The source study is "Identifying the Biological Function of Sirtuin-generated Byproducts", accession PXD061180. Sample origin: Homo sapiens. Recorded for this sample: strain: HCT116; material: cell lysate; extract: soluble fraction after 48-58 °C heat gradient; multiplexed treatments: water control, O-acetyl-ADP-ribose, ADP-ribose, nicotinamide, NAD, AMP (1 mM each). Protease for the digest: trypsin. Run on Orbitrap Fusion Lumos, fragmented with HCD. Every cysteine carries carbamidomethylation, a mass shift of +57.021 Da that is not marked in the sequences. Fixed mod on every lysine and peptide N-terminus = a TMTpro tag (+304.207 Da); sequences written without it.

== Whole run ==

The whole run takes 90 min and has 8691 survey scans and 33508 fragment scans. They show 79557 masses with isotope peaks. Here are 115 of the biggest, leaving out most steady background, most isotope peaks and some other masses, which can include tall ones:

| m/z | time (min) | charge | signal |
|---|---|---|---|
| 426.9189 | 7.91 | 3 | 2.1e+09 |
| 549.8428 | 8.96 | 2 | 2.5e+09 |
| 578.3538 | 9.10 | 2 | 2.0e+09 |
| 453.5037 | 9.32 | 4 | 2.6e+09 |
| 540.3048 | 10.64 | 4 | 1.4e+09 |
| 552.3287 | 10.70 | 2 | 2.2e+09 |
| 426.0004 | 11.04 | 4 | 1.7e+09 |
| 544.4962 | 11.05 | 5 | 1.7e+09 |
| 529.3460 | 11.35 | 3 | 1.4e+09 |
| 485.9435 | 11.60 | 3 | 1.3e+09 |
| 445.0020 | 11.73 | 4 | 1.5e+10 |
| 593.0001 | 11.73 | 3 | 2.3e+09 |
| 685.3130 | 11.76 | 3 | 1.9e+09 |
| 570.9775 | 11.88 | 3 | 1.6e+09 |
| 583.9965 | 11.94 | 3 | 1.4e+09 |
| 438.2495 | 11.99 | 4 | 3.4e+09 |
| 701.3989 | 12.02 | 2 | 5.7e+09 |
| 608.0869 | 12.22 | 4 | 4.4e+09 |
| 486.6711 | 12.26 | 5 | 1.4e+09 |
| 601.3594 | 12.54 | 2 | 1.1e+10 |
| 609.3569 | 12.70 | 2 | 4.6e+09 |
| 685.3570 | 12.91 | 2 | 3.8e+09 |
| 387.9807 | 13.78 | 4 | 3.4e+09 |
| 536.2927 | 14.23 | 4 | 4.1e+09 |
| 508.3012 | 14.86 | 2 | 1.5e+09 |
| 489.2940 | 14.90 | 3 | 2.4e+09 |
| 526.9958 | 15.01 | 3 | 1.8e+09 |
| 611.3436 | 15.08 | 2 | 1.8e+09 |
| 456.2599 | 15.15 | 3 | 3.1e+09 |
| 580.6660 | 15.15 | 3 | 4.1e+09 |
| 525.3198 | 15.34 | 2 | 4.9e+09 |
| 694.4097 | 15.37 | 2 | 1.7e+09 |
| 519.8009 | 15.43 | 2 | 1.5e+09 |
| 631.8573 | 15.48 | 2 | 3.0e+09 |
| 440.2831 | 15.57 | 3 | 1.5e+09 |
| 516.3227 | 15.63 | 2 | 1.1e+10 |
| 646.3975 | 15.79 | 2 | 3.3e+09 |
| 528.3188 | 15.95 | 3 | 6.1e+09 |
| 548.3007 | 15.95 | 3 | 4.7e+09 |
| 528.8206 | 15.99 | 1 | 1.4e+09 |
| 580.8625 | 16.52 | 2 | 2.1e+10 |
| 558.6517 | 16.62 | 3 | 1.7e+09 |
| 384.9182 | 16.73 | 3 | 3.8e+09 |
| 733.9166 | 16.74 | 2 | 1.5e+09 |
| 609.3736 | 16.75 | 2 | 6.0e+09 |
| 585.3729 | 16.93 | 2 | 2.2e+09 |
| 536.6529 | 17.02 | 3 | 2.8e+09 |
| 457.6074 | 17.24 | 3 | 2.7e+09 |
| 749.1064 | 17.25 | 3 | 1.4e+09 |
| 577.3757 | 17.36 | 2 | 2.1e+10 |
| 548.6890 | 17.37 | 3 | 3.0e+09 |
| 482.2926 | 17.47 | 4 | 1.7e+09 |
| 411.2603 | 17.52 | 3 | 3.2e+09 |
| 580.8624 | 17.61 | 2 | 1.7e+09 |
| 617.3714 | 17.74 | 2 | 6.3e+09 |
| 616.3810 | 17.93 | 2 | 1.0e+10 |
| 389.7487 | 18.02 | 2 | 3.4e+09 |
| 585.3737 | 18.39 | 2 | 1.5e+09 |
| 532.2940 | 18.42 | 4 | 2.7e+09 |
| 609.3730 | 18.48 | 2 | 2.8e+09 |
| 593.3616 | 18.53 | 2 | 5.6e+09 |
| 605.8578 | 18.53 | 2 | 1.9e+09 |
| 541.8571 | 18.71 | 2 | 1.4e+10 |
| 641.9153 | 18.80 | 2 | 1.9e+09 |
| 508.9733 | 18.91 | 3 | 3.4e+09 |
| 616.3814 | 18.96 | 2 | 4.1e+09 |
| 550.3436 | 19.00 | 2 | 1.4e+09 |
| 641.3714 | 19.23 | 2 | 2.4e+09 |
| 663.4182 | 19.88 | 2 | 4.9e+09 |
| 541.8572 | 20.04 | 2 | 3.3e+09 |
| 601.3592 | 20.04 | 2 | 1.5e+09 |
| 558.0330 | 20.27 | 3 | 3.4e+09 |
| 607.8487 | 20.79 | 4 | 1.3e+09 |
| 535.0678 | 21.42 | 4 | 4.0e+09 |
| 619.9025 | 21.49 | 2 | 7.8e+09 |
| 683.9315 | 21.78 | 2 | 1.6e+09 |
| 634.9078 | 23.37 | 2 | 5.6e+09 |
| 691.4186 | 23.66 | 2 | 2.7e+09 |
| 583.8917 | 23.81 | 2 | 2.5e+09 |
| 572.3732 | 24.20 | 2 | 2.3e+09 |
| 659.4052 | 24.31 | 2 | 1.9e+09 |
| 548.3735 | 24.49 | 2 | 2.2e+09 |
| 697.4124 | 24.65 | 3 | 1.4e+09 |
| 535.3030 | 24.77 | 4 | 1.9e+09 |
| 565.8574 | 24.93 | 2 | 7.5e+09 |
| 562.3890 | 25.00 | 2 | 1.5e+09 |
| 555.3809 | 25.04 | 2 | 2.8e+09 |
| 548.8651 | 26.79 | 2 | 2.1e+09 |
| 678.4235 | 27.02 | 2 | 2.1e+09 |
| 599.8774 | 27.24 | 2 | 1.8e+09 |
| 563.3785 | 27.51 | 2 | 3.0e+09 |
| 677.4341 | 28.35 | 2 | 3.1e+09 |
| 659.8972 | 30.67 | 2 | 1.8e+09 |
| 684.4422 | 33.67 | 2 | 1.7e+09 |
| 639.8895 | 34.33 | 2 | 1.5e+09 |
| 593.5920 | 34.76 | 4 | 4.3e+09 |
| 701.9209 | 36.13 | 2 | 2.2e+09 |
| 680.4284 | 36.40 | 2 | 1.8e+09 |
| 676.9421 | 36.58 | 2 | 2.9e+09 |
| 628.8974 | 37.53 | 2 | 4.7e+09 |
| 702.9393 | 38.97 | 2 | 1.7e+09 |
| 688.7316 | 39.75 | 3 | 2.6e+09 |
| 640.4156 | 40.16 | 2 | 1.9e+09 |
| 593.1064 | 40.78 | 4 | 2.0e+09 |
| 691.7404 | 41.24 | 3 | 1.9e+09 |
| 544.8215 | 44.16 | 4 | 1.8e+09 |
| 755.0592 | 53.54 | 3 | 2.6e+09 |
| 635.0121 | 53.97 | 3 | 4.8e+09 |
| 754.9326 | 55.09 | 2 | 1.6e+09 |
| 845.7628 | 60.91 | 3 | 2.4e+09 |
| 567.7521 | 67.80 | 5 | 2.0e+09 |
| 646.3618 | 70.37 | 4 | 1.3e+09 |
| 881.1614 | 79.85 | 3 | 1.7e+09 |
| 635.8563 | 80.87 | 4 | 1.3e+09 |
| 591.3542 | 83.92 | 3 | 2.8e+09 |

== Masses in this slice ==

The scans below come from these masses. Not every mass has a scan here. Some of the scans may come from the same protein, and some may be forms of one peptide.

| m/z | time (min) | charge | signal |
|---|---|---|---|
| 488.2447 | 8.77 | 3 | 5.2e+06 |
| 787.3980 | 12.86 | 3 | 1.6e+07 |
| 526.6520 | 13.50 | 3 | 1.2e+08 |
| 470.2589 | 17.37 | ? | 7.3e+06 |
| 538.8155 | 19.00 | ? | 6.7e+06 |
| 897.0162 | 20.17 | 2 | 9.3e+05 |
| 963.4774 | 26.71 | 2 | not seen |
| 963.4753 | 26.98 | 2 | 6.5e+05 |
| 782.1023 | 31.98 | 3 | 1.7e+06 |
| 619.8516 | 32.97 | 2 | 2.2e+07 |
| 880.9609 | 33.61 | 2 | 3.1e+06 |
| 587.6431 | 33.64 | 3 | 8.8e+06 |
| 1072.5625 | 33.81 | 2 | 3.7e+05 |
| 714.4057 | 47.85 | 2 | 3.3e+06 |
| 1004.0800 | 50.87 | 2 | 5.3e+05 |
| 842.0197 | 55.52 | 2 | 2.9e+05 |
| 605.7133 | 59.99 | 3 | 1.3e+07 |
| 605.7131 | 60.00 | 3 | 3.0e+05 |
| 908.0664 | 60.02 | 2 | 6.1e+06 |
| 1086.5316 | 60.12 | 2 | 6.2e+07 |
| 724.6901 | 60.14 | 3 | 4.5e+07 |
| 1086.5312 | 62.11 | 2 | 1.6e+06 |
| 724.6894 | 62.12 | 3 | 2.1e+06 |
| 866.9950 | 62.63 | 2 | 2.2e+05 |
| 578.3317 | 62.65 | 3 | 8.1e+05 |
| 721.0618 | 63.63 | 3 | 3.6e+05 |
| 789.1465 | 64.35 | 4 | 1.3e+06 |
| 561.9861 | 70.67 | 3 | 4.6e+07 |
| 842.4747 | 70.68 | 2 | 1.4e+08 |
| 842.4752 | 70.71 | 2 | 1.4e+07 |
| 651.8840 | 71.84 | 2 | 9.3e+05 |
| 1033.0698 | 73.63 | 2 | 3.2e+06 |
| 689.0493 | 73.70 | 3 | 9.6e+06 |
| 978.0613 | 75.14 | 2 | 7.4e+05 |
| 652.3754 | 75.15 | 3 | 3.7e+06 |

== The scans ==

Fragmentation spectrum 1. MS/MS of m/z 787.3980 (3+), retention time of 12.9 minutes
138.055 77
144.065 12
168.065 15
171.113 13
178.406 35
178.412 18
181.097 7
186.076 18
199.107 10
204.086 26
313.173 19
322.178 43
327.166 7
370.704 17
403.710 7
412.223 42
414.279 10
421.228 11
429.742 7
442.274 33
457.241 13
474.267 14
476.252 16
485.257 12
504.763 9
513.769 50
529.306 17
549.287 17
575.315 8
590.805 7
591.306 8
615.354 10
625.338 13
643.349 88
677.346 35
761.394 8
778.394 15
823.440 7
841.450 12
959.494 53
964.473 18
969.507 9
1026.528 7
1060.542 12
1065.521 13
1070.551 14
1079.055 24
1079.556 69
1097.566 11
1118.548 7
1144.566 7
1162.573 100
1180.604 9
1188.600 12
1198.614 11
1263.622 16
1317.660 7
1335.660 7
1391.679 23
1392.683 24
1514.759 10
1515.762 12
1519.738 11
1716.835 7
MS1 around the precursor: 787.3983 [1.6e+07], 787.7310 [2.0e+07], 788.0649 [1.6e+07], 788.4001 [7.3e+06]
Fragment ions:
ion	m/z
y4	474.27
y5	575.32
y6	761.39
y8	959.49
y9	1060.54
y11	1188.60
y14	1514.76
b1	442.27
b2	529.31
b3	643.35
b3^2+	322.18
b4^2+	370.70
b5	841.45
b5^2+	421.23
b6	969.51
b6^2+	485.26
b7	1026.53
b7^2+	513.77
b8	1097.57
b8^2+	549.29
b9	1198.61
y4-17	457.24
b3-18	625.34
b3-18^2+	313.17
b5-18	823.44
b5-18^2+	412.22
b6-18^2+	476.25
b7-18^2+	504.76
b8-18	1079.56
b9-18	1180.60
b9-18^2+	590.81
a1	414.28
a3	615.35
oxonium HexNAc fragment	138.06
oxonium HexNAc fragment	144.07
oxonium HexNAc-2H2O	168.07
oxonium HexNAc-H2O	186.08
oxonium HexNAc	204.09
Y0^2+	1079.06
int PT-28	171.11
int PT-18	181.10
int PT	199.11
int PTQ	327.17
b9-18^2+ isotope	591.31
y14 isotope	1515.76
Best match: HSNPTQGATPTWTPTTR and O-linked sugar of composition HexNAc1 (+203.079 Da), position not fixed by the fragments
Est. probability: 90%

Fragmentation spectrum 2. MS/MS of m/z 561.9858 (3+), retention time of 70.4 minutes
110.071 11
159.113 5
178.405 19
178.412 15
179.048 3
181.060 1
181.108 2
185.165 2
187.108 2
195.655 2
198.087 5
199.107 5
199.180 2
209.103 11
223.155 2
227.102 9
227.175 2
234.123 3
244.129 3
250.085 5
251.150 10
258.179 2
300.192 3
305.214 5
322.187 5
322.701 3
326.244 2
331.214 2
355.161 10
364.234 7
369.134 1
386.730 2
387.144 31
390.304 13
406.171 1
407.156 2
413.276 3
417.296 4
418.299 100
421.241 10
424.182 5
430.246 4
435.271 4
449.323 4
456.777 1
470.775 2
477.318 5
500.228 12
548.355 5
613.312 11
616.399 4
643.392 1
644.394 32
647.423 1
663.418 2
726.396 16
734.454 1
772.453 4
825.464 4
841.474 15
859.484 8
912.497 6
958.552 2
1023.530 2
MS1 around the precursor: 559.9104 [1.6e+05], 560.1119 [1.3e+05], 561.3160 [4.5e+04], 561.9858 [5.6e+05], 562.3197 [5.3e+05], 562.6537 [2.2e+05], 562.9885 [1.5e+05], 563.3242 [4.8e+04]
Fragment ions:
ion	m/z
y1	179.05
y2	250.09
y3	387.14
y4	500.23
y5	613.31
y6	726.40
y7	825.46
y8	912.50
b1	418.30
b3	644.39
b4	772.45
b5	859.48
b6	958.55
y3-18	369.13
y9-17	1023.53
b5-18	841.47
a1	390.30
a3	616.40
int SV-28	159.11
int HA-28	181.11
int SV	187.11
int PE-28	199.11
int LL-28	199.18
int HA	209.10
int LH-28	223.16
int PE	227.10
int LL	227.18
int LH	251.15
int SVL	300.19
int LHA	322.19
int VLL	326.24
int PEQ	355.16
int LLH	364.23
int SVLL	413.28
int LLHA	435.27
int LLLH	477.32
immonium H	110.07
tag ion	305.21
Best match: IPEQSVLLLHAC
Est. probability: 99%

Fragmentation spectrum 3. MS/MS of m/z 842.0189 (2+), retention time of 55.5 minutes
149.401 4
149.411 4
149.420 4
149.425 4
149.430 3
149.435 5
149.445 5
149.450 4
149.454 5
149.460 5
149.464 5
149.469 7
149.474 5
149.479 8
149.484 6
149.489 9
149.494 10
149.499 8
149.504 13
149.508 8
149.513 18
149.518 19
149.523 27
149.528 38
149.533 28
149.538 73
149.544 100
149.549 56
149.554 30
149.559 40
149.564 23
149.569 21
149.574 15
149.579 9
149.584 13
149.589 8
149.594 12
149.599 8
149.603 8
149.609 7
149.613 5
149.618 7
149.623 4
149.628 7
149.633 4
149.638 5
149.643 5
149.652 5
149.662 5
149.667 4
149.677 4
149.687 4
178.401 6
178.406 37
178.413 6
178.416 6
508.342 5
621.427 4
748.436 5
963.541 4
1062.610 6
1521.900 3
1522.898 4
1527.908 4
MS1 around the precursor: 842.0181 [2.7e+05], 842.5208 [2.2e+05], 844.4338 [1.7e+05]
Fragment ions: none
Best match: unknown

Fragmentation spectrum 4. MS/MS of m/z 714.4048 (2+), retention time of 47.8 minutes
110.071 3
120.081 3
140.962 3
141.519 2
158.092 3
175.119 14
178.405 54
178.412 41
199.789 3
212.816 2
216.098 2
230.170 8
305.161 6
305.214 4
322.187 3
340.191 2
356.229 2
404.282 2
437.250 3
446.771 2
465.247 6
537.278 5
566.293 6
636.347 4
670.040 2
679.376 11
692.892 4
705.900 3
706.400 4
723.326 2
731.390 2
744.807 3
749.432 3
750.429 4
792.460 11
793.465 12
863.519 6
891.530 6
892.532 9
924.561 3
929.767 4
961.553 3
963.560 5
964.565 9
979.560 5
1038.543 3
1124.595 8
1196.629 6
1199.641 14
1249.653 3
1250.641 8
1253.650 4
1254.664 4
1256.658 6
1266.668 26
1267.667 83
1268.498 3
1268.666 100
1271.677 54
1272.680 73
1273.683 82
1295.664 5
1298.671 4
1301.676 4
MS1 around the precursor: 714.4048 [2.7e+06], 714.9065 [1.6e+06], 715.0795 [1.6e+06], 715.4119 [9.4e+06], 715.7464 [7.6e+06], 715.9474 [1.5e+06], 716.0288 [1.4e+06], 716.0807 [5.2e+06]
Fragment ions:
ion	m/z
y1	175.12
y2	322.19
y4	537.28
y5	636.35
y6	749.43
y8	963.56
b1	465.25
b2	566.29
b3	679.38
b4	792.46
b5	891.53
y1-17	158.09
y2-17	305.16
a1	437.25
immonium F	120.08
tag ion	305.21
Best match: CTLLVSQFR
Est. probability: 90%

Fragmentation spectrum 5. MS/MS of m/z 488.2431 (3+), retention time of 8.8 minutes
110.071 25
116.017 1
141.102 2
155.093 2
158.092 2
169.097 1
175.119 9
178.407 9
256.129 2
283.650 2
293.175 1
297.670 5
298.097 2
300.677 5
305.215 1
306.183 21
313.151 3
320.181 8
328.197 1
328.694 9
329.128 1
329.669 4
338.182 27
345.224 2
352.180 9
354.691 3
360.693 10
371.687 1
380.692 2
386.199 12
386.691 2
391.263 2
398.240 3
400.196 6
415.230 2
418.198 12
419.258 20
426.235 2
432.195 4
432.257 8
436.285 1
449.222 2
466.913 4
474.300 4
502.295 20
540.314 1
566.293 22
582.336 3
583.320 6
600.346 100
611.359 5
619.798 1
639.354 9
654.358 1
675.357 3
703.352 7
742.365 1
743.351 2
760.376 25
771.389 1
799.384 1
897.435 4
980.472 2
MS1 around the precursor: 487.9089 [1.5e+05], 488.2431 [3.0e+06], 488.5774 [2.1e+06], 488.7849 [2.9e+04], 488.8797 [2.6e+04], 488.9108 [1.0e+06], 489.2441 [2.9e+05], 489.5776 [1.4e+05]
Fragment ions:
ion	m/z
y1	175.12
y3	345.22
y4	432.26
y6	600.35
y6^2+	300.68
y7	760.38
y7^2+	380.69
y8	897.44
y8^2+	449.22
b1	419.26
b2	566.29
b3	703.35
b3^2+	352.18
b4^2+	432.20
y1-17	158.09
y3-17	328.20
y4-17	415.23
y6-18	582.34
y6-17	583.32
y7-18	742.37
y7-17	743.35
y7-18^2+	371.69
y9-64	980.47
b2-64	502.30
b3-64	639.35
b4-64	799.38
a1	391.26
a3	675.36
p-64^3+	466.91
int PA-28	141.10
int PA	169.10
int PAS	256.13
int HC	298.10
int PASG	313.15
int CPA	329.13
int PASGI	426.24
immonium H	110.07
tag ion	305.22
Best match: NM[Oxidation]HCPASGIR
Est. probability: 90%

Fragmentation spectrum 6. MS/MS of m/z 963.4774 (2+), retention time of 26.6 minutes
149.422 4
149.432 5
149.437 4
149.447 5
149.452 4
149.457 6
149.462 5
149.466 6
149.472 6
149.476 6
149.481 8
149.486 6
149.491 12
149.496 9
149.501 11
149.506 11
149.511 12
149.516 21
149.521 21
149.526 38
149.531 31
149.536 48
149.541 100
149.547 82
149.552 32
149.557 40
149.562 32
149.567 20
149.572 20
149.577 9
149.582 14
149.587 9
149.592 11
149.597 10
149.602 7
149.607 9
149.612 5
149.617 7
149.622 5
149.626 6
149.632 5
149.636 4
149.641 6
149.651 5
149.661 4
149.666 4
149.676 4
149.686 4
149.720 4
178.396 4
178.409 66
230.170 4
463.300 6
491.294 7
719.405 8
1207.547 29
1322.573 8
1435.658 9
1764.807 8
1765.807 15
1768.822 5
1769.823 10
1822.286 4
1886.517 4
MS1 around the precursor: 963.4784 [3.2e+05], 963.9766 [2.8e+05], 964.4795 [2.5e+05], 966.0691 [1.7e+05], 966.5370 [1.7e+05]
Fragment ions:
ion	m/z
y12	1207.55
y13	1322.57
y14	1435.66
b1	491.29
b3	719.41
a1	463.30
Best match: WIDGSAGGISNCTQR
Est. probability: 60%

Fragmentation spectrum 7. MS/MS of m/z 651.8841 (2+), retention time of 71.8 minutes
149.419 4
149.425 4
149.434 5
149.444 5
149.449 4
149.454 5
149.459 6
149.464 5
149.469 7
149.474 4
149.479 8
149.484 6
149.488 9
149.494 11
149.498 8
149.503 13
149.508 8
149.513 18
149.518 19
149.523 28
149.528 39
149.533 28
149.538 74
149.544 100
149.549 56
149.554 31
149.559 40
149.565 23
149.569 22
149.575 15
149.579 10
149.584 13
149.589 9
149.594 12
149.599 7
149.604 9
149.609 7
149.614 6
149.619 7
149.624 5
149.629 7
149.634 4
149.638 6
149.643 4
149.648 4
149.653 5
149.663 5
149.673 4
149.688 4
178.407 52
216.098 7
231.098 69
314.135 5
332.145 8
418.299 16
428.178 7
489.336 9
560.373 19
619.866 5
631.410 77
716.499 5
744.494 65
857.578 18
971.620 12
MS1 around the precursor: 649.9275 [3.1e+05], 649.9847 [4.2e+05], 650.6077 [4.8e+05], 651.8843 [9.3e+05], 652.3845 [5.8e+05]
Fragment ions:
ion	m/z
y2	231.10
y3	332.15
b1	418.30
b2	489.34
b3	560.37
b4	631.41
b5	744.49
b6	857.58
b7	971.62
y3-18	314.14
y4-18	428.18
a5	716.50
Best match: IAAAILNTPD
Est. probability: 99%

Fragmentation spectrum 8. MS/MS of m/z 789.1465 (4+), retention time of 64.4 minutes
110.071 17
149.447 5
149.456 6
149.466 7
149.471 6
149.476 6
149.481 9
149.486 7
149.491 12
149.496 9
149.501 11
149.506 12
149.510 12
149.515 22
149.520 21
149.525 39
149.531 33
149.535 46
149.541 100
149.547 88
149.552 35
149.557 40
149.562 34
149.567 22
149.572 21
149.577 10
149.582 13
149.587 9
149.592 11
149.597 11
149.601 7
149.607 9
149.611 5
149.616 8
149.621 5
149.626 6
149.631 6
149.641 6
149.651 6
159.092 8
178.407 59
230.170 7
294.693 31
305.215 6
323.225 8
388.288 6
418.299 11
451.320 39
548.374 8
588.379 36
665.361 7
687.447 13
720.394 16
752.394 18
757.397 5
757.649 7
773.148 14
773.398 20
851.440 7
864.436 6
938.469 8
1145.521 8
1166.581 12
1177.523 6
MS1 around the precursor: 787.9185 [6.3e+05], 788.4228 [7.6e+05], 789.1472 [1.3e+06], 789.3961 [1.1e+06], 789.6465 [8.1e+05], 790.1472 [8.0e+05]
Fragment ions:
ion	m/z
y1	451.32
y2	588.38
y2^2+	294.69
y3	687.45
y10^2+	752.39
y12^2+	864.44
b1	418.30
b3	665.36
b4	851.44
b5	938.47
b7	1166.58
b17^2+	1177.52
y10-64^2+	720.39
p-64^4+	773.15
immonium H	110.07
immonium W	159.09
tag ion	305.22
p-64^4+ isotope	773.40
Best match: ICSWSLDM[Oxidation]LSHPQDSM[Oxidation]ELVHK
Est. probability: 99%

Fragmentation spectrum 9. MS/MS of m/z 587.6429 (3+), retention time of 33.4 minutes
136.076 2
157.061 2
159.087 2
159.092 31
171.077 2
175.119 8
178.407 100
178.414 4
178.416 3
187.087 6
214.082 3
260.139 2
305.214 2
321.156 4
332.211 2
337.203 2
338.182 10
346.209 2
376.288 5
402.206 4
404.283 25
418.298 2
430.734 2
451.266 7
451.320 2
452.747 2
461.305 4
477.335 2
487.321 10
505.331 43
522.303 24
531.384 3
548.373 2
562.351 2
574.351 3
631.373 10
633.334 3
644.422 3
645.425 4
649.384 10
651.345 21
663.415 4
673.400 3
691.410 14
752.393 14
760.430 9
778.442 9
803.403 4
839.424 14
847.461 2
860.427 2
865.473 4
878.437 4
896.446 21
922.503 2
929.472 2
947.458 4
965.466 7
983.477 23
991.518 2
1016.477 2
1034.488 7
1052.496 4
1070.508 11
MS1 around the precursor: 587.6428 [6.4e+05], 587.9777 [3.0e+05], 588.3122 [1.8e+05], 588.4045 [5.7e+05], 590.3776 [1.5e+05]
Fragment ions:
ion	m/z
y1	175.12
y2	338.18
y3	451.27
y4	522.30
y5	651.35
y6	752.39
y7	839.42
y8	896.45
y9	983.48
y10	1070.51
b1	404.28
b2	505.33
b3	691.41
b4	778.44
b5	865.47
b6	922.50
y2-17	321.16
y5-18	633.33
y8-18	878.44
y9-18	965.47
y10-18	1052.50
b2-18	487.32
b3-18	673.40
b4-18	760.43
b5-18	847.46
b7-18	991.52
a1	376.29
a2	477.34
a3	663.42
immonium Y	136.08
immonium W	159.09
tag ion	305.21
Best match: VTWSSGSTEAIYR
Est. probability: 99%

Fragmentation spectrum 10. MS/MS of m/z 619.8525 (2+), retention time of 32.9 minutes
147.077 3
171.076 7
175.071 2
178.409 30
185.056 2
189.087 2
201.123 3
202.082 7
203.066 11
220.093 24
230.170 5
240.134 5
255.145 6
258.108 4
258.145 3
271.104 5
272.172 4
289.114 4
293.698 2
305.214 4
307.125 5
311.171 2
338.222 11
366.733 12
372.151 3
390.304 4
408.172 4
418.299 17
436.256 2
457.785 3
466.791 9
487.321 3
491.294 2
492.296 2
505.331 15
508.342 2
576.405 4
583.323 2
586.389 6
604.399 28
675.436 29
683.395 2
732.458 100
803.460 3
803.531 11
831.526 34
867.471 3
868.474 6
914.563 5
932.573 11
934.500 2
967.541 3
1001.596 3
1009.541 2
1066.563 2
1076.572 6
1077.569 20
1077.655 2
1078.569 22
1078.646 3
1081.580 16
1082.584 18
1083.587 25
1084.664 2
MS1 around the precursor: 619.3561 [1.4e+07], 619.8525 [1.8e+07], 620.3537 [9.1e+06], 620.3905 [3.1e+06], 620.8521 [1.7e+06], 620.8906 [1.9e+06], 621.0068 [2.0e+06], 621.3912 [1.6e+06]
Fragment ions:
ion	m/z
y2	220.09
y3	307.13
y4	408.17
b1	418.30
b2	505.33
b3	604.40
b4	675.44
b5	732.46
b6	831.53
b7	932.57
y2-18	202.08
y2-17	203.07
y3-18	289.11
b2-18	487.32
b3-18	586.39
b7-18	914.56
b8-18	1001.60
a1	390.30
a3	576.41
a6	803.53
int SS-28	147.08
int TS-18	171.08
int SS	175.07
int TS	189.09
int VT	201.12
int SVA-18	240.13
int SVA	258.15
tag ion	305.21
Best match: ISVAGVTSSN
Est. probability: 99%

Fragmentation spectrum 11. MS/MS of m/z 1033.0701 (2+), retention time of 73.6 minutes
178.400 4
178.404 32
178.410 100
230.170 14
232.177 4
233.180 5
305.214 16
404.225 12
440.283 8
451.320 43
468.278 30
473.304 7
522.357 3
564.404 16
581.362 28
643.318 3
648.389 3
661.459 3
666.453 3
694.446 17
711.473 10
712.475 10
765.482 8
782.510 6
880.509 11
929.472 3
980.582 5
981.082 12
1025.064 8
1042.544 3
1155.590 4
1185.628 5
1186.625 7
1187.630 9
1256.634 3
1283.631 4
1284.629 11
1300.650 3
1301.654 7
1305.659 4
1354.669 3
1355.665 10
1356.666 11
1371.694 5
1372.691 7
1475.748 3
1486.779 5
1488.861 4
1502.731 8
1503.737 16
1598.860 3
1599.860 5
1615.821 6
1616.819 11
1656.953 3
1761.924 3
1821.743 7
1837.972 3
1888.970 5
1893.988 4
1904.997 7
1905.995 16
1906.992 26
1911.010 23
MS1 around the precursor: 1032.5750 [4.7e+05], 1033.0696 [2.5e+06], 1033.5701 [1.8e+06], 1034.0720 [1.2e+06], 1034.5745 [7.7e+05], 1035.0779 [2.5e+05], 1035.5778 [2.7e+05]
Fragment ions:
ion	m/z
y1	451.32
y2	564.40
y3	711.47
y4	782.51
y7	1185.63
y8	1300.65
y9	1371.69
b1	468.28
b2	581.36
b3	694.45
b4	765.48
b5	880.51
b8	1283.63
b9	1354.67
a1	440.28
a3	666.45
tag ion	305.21
y7 isotope	1186.63
y7 2nd isotope	1187.63
y9 isotope	1372.69
Best match: YLLADCNEAFIK
Est. probability: 99%

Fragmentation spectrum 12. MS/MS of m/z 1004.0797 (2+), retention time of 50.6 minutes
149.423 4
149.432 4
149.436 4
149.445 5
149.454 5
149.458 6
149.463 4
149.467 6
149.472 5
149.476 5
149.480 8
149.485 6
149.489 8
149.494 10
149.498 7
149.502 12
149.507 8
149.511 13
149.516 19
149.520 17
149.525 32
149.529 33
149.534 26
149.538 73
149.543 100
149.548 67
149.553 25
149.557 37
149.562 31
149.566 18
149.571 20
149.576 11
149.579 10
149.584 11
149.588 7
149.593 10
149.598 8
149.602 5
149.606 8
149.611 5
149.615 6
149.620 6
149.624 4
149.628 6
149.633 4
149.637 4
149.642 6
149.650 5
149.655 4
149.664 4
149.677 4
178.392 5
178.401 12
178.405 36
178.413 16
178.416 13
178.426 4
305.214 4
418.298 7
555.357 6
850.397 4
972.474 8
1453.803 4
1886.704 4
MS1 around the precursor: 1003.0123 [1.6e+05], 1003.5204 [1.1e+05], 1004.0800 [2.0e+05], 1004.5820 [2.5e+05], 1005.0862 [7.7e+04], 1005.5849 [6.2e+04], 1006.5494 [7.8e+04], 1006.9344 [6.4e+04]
Fragment ions:
ion	m/z
b1	418.30
b2	555.36
tag ion	305.21
Best match: IHFIEAQDLQGK
Est. probability: 60%

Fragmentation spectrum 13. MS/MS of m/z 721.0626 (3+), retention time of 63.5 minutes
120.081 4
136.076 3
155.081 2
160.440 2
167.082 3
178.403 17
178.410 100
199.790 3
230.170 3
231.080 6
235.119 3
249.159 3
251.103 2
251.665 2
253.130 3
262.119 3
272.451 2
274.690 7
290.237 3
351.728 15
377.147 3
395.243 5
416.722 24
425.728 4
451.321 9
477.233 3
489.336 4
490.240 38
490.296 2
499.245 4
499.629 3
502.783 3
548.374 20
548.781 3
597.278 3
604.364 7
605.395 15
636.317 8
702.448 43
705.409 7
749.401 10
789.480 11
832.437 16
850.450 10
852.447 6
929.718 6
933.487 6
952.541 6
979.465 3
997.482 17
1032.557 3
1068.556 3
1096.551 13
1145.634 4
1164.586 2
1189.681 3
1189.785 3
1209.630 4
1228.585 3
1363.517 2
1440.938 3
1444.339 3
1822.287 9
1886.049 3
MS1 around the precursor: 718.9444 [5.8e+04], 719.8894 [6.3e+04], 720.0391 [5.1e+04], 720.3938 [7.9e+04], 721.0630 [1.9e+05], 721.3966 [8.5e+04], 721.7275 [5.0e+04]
Fragment ions:
ion	m/z
y1	451.32
y2	548.37
y2^2+	274.69
y3	605.40
y4	702.45
y4^2+	351.73
y5	789.48
y5^2+	395.24
y6	952.54
b3	636.32
b4	749.40
b5	850.45
b6	997.48
b7	1096.55
b8	1209.63
b5-18	832.44
b6-64	933.49
b6-18	979.47
b7-64	1032.56
b8-64	1145.63
a7	1068.56
immonium Y	136.08
Best match: TDDLTM[Oxidation]VLYSPGPK
Est. probability: 99%

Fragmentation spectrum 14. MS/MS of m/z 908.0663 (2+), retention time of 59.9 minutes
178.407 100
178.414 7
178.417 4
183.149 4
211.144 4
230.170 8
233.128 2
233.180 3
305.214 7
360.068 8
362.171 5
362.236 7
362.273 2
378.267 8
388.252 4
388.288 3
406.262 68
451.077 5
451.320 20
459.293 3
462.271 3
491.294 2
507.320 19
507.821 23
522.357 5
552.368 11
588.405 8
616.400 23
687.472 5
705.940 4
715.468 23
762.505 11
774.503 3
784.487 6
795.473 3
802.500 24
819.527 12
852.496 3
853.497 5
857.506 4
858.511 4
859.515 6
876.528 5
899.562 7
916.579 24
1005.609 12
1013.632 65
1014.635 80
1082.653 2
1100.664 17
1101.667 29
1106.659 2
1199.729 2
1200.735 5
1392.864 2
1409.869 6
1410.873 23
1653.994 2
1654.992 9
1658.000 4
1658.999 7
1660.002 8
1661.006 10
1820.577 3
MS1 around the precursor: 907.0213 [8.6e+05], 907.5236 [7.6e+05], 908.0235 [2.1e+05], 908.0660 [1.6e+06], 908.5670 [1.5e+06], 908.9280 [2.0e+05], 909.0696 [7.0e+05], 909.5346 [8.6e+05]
Fragment ions:
ion	m/z
y1	451.32
y2	552.37
y4	762.51
y5	819.53
y6	916.58
y7	1013.63
y7^2+	507.32
y8	1100.66
y9	1199.73
y11	1409.87
b1	406.26
b3	616.40
b4	715.47
b5	802.50
y8-18	1082.65
b5-18	784.49
a1	378.27
a3	588.41
a4	687.47
a5	774.50
int PL-28	183.15
int PL	211.14
int PPGPL	462.27
tag ion	305.21
y7^2+ isotope	507.82
y7 isotope	1014.64
Best match: TPLVSPPGPLTK
Est. probability: 99%

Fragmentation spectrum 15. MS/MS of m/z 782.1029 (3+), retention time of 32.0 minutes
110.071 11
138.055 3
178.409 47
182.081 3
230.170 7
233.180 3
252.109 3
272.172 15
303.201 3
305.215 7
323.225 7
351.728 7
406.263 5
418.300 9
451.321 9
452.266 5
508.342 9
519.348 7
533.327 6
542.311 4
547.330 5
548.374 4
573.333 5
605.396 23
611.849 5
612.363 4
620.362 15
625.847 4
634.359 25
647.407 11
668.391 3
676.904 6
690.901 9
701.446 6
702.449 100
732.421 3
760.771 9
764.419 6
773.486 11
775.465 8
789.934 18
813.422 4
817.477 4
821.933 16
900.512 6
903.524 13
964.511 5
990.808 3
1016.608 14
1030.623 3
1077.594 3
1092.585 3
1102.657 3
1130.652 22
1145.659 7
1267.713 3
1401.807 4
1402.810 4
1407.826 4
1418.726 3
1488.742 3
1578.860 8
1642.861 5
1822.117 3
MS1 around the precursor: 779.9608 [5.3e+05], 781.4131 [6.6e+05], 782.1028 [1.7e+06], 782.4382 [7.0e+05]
Fragment ions:
ion	m/z
y1	451.32
y2	508.34
y3	605.40
y3^2+	303.20
y4	702.45
y4^2+	351.73
y5	817.48
y6	964.51
y7	1077.59
b1	406.26
b2	519.35
b3	647.41
b4	775.47
b5	903.52
b6	1016.61
b7	1130.65
b8	1267.71
b8^2+	634.36
b9^2+	690.90
b10^2+	764.42
b11	1642.86
b11^2+	821.93
y6-64	900.51
b8-17^2+	625.85
b11-64	1578.86
b11-17^2+	813.42
a7	1102.66
p-64^3+	760.77
int NH	252.11
immonium H	110.07
tag ion	305.22
Best match: TLQQQINHIM[Oxidation]DPPGK
Est. probability: 99%

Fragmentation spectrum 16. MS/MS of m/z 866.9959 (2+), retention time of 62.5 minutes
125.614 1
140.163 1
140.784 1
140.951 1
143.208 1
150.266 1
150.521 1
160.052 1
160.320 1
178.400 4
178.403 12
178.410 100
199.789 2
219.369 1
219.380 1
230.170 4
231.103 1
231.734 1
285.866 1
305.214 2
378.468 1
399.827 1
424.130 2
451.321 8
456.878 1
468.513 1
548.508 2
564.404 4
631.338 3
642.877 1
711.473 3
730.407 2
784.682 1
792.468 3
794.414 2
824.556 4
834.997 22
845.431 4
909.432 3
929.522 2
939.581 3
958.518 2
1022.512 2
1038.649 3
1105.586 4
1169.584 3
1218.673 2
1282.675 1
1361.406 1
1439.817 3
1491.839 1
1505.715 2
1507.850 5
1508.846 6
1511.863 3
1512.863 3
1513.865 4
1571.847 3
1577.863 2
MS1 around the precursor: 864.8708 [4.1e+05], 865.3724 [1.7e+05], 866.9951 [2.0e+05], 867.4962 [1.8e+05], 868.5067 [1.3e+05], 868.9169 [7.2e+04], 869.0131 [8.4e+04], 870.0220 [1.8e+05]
Fragment ions:
ion	m/z
y1	451.32
y2	564.40
y3	711.47
y4	824.56
y5	939.58
y6	1038.65
b5	909.43
b6	1022.51
b7	1169.58
b8	1282.68
b3-64	631.34
b4-64	730.41
b5-64	845.43
b6-64	958.52
b7-64	1105.59
b8-64	1218.67
p-64^2+	835.00
tag ion	305.21
Best match: M[Oxidation]QDVDLFIK
Est. probability: 90%

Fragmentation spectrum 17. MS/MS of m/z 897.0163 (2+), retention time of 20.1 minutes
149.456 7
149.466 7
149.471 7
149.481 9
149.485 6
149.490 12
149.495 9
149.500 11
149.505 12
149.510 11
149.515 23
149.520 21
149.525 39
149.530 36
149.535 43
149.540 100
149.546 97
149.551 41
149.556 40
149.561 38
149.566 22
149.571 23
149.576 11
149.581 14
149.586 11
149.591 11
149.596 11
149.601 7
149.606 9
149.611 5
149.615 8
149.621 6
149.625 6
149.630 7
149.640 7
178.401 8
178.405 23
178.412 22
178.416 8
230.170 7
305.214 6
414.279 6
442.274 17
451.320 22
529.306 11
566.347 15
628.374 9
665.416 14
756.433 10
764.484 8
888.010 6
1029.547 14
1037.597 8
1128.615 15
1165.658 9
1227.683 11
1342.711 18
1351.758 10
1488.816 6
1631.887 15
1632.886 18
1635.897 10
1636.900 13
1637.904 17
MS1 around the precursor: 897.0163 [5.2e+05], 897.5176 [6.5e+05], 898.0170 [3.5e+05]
Fragment ions:
ion	m/z
y1	451.32
y2	566.35
y3	665.42
y4	764.48
y6	1037.60
y7	1165.66
y9	1351.76
b1	442.27
b2	529.31
b3	628.37
b4	756.43
b6	1029.55
b7	1128.62
b8	1227.68
b9	1342.71
a1	414.28
p-18^2+	888.01
tag ion	305.21
Best match: HSVQCLVVDK
Est. probability: 99%

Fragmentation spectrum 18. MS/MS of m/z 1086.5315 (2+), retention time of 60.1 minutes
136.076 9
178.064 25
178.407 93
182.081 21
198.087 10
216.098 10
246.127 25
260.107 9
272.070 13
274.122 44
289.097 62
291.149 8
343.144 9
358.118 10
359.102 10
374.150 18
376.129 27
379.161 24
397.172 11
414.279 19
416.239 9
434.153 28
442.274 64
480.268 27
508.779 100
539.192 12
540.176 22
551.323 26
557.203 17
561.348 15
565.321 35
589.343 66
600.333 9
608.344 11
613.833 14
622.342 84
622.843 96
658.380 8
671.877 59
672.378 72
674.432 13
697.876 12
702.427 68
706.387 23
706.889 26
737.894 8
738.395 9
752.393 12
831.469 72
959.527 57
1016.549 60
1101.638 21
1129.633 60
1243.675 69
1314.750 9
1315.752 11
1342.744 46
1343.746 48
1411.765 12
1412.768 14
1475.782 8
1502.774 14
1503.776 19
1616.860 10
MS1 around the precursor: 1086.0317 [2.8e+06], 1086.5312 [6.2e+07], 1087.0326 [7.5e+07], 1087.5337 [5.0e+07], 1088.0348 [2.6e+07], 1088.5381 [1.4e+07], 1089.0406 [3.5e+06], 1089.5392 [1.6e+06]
Fragment ions:
ion	m/z
y1	182.08
y3	397.17
y4	557.20
b1	442.27
b2	589.34
b3	702.43
b4	831.47
b5	959.53
b6	1016.55
b7	1129.63
b7^2+	565.32
b8	1243.68
b8^2+	622.34
b9	1342.74
b9^2+	671.88
b10	1502.77
y3-18	379.16
y4-18	539.19
y4-17	540.18
b8-17^2+	613.83
a1	414.28
a2	561.35
a3	674.43
a7	1101.64
a9	1314.75
int QS-18	198.09
int QS	216.10
int CL-28	246.13
int VC	260.11
int CL	274.12
int CQ	289.10
int CQS-18	358.12
int NVC	374.15
int CQS	376.13
int CLC	434.15
immonium Y	136.08
b8^2+ isotope	622.84
b9^2+ isotope	672.38
a9 isotope	1315.75
b9 isotope	1343.75
b10 isotope	1503.78
Best match: HFIEQGINVCLCQSY
Est. probability: 99%

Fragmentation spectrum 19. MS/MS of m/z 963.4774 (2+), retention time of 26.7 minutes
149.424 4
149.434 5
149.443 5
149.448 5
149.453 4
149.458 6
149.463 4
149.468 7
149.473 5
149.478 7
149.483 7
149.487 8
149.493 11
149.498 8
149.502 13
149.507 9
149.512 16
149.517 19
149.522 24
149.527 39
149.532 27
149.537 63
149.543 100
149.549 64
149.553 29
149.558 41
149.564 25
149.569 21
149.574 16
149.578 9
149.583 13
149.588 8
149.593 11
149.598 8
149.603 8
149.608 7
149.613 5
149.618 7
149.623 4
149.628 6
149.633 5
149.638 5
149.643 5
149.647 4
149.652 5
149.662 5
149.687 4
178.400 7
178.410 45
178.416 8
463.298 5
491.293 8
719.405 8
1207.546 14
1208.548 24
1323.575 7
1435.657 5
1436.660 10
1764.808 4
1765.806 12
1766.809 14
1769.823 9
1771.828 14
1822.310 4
Fragment ions:
ion	m/z
y12	1207.55
y14	1435.66
b1	491.29
b3	719.41
a1	463.30
Best match: WIDGSAGGISNCTQR
Est. probability: 60%

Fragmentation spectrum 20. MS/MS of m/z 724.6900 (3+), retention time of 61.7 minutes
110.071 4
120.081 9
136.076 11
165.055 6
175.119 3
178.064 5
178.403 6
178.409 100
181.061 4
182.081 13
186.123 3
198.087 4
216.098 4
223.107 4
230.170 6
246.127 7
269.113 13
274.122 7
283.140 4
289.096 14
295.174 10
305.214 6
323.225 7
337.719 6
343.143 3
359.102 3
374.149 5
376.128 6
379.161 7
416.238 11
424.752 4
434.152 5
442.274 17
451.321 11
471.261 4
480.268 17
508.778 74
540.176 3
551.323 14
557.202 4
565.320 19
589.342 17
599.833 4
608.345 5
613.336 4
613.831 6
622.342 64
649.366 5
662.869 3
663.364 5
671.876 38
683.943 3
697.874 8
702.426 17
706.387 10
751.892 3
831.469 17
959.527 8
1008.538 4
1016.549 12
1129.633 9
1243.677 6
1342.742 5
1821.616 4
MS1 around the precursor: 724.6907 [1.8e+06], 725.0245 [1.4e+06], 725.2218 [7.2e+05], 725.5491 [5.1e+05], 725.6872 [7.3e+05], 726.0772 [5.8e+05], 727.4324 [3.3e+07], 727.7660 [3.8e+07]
Same neutral mass as scan 18, in a different charge state, but 2 min later. The peaks in common include that scan's b7, b7^2+, b8, b8^2+, b9, b9^2+, y1 and y4.
Fragment ions:
ion	m/z
y1	182.08
y2	269.11
y4	557.20
b1	442.27
b2	589.34
b2^2+	295.17
b3	702.43
b4	831.47
b4^2+	416.24
b5	959.53
b5^2+	480.27
b6	1016.55
b6^2+	508.78
b7	1129.63
b7^2+	565.32
b8	1243.68
b8^2+	622.34
b9	1342.74
b9^2+	671.88
b10^2+	751.89
y3-18	379.16
y4-17	540.18
b5-18^2+	471.26
b8-18^2+	613.34
b8-17^2+	613.83
b9-18^2+	662.87
b9-17^2+	663.36
int QS-18	198.09
int QS	216.10
int CL-28	246.13
int CL	274.12
int CQ	289.10
int NVC	374.15
int CQS	376.13
int CLC	434.15
immonium H	110.07
immonium F	120.08
immonium Y	136.08
tag ion	305.21
Best match: HFIEQGINVCLCQSY
Est. probability: 99%

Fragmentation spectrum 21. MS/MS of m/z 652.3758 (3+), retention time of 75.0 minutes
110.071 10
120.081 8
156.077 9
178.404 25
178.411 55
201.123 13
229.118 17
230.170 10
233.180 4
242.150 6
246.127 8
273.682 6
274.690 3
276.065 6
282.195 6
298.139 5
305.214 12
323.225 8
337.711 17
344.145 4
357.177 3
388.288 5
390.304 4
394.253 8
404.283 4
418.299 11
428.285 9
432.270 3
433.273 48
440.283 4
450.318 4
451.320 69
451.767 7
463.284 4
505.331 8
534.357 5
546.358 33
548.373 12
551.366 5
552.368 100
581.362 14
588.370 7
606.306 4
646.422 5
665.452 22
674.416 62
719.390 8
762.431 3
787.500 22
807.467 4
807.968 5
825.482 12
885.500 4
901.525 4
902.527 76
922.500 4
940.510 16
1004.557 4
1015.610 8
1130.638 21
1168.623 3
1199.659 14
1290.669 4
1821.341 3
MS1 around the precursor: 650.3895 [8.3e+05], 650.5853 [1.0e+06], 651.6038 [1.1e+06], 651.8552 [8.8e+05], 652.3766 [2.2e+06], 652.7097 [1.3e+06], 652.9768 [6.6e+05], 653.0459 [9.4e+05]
Fragment ions:
ion	m/z
y1	451.32
y2	552.37
y3	665.45
y4	825.48
y5	940.51
y7	1168.62
b1	433.27
b2	546.36
b3	674.42
b4	787.50
b5	902.53
b6	1015.61
b7	1130.64
b8	1290.67
y2-18	534.36
y4-18	807.47
y5-18	922.50
b5-17	885.50
a3	646.42
int ID-28	201.12
int ID	229.12
int LQ	242.15
int DC	276.07
int DID	344.15
int QID	357.18
tag ion	305.21
Best match: QLQIDIDCLTK
Est. probability: 99%

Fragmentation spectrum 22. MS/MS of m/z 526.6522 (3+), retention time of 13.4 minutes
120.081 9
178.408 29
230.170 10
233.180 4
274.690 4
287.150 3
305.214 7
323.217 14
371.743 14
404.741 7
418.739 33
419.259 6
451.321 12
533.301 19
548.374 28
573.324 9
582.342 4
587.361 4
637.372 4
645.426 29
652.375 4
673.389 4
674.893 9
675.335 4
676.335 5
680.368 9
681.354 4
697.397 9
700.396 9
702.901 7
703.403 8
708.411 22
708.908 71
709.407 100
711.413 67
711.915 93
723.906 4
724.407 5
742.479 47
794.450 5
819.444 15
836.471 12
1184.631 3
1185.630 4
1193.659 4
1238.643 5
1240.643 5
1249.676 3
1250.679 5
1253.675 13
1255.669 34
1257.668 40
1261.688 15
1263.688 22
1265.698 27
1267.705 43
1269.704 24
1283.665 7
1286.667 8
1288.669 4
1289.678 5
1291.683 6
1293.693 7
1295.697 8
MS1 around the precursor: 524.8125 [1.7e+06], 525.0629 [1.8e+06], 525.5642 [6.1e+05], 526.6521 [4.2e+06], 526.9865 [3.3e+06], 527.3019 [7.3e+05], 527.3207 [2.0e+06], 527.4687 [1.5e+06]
Fragment ions:
ion	m/z
y1	451.32
y2	548.37
y2^2+	274.69
y3	645.43
y3^2+	323.22
y4	742.48
y4^2+	371.74
b1	419.26
b2	533.30
b3	680.37
b4	836.47
b4^2+	418.74
b4-17	819.44
a3	652.38
immonium F	120.08
tag ion	305.21
Best match: NNFRPPPK
Est. probability: 99%

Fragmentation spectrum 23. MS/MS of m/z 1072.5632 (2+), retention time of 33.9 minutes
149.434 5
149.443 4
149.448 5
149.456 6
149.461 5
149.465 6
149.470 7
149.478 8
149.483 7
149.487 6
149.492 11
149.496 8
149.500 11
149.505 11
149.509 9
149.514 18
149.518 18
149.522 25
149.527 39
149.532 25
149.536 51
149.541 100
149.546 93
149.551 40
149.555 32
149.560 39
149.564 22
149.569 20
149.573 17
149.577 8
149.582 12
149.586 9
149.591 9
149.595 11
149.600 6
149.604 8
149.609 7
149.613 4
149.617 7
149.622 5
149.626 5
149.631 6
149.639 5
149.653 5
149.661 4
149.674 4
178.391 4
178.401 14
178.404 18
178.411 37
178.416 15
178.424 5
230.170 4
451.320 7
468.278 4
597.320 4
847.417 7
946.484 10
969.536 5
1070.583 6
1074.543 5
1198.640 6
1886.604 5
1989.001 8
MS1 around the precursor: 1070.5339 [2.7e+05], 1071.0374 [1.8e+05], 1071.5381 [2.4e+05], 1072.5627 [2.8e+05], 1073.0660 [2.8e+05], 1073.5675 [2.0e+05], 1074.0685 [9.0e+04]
Fragment ions:
ion	m/z
y1	451.32
y6	969.54
y7	1070.58
y8	1198.64
b1	468.28
b2	597.32
b4	847.42
b5	946.48
b6	1074.54
Best match: YESYVQTGCTSLK
Est. probability: 90%

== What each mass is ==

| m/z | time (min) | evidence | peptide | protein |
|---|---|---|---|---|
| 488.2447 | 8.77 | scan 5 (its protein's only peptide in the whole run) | NM[Oxidation]HCPASGIR | SPRYD7 (rests on one peptide) |
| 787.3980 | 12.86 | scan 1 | HSNPTQGATPTWTPTTR with O-linked sugar of composition HexNAc1 (+203.079 Da); the site is not settled | ARNT |
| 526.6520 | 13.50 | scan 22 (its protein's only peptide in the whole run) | NNFRPPPK | DIMT1 (rests on one peptide) |
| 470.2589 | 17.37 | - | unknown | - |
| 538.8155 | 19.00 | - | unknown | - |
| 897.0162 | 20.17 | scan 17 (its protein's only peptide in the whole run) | HSVQCLVVDK | CHM (rests on one peptide) |
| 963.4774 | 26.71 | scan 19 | WIDGSAGGISNCTQR (uncertain) | EURL, if the peptide is right |
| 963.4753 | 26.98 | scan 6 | WIDGSAGGISNCTQR (uncertain) | EURL, if the peptide is right |
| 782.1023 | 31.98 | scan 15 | TLQQQINHIM[Oxidation]DPPGK | TAMM41 |
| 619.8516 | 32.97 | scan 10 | ISVAGVTSSN | GOT2 |
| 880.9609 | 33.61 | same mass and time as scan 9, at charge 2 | VTWSSGSTEAIYR | SH3PXD2B |
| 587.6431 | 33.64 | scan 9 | VTWSSGSTEAIYR | SH3PXD2B |
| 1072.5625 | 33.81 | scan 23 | YESYVQTGCTSLK | KATNB1 |
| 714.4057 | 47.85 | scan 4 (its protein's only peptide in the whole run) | CTLLVSQFR | ZFYVE28 (rests on one peptide) |
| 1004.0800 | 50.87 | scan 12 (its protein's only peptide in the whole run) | IHFIEAQDLQGK (uncertain) | ESYT2, if the peptide is right (rests on one peptide) |
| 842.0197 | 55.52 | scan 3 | unknown | - |
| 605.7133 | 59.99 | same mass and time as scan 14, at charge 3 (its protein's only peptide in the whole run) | TPLVSPPGPLTK | WIPF3 (rests on one peptide) |
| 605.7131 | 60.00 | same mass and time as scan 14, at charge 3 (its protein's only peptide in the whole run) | TPLVSPPGPLTK | WIPF3 (rests on one peptide) |
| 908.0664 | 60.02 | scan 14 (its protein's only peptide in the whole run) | TPLVSPPGPLTK | WIPF3 (rests on one peptide) |
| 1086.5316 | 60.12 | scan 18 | HFIEQGINVCLCQSY | GOT2 |
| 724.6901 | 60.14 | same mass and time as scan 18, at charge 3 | HFIEQGINVCLCQSY | GOT2 |
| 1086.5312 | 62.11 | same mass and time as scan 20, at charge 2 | HFIEQGINVCLCQSY | GOT2 |
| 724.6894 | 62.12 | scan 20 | HFIEQGINVCLCQSY | GOT2 |
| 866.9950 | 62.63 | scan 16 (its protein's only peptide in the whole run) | M[Oxidation]QDVDLFIK | SEPSECS (rests on one peptide) |
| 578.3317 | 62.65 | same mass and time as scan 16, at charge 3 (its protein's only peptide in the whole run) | M[Oxidation]QDVDLFIK | SEPSECS (rests on one peptide) |
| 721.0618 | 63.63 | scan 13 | TDDLTM[Oxidation]VLYSPGPK | VPS13A |
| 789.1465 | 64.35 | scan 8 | ICSWSLDM[Oxidation]LSHPQDSM[Oxidation]ELVHK | DYNC1I2 |
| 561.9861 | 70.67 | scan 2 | IPEQSVLLLHAC | GOT2 |
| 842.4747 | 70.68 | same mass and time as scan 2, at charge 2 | IPEQSVLLLHAC | GOT2 |
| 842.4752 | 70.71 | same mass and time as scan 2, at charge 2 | IPEQSVLLLHAC | GOT2 |
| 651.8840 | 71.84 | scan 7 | IAAAILNTPD | GOT2 |
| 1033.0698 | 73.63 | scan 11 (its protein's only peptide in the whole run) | YLLADCNEAFIK | RAD21 (rests on one peptide) |
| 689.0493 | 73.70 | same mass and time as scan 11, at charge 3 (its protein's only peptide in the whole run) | YLLADCNEAFIK | RAD21 (rests on one peptide) |
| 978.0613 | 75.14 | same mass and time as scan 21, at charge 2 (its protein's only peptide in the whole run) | QLQIDIDCLTK | TAB2 (rests on one peptide) |
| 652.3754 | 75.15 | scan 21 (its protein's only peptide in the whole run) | QLQIDIDCLTK | TAB2 (rests on one peptide) |

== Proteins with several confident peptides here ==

- Scans 2, 7, 10, 18 and 20: 4 peptides of Aspartate aminotransferase, mitochondrial (GOT2, P00505). These scans cover residues 201-212, 263-277, 326-335 and 408-417 of its 430 residues.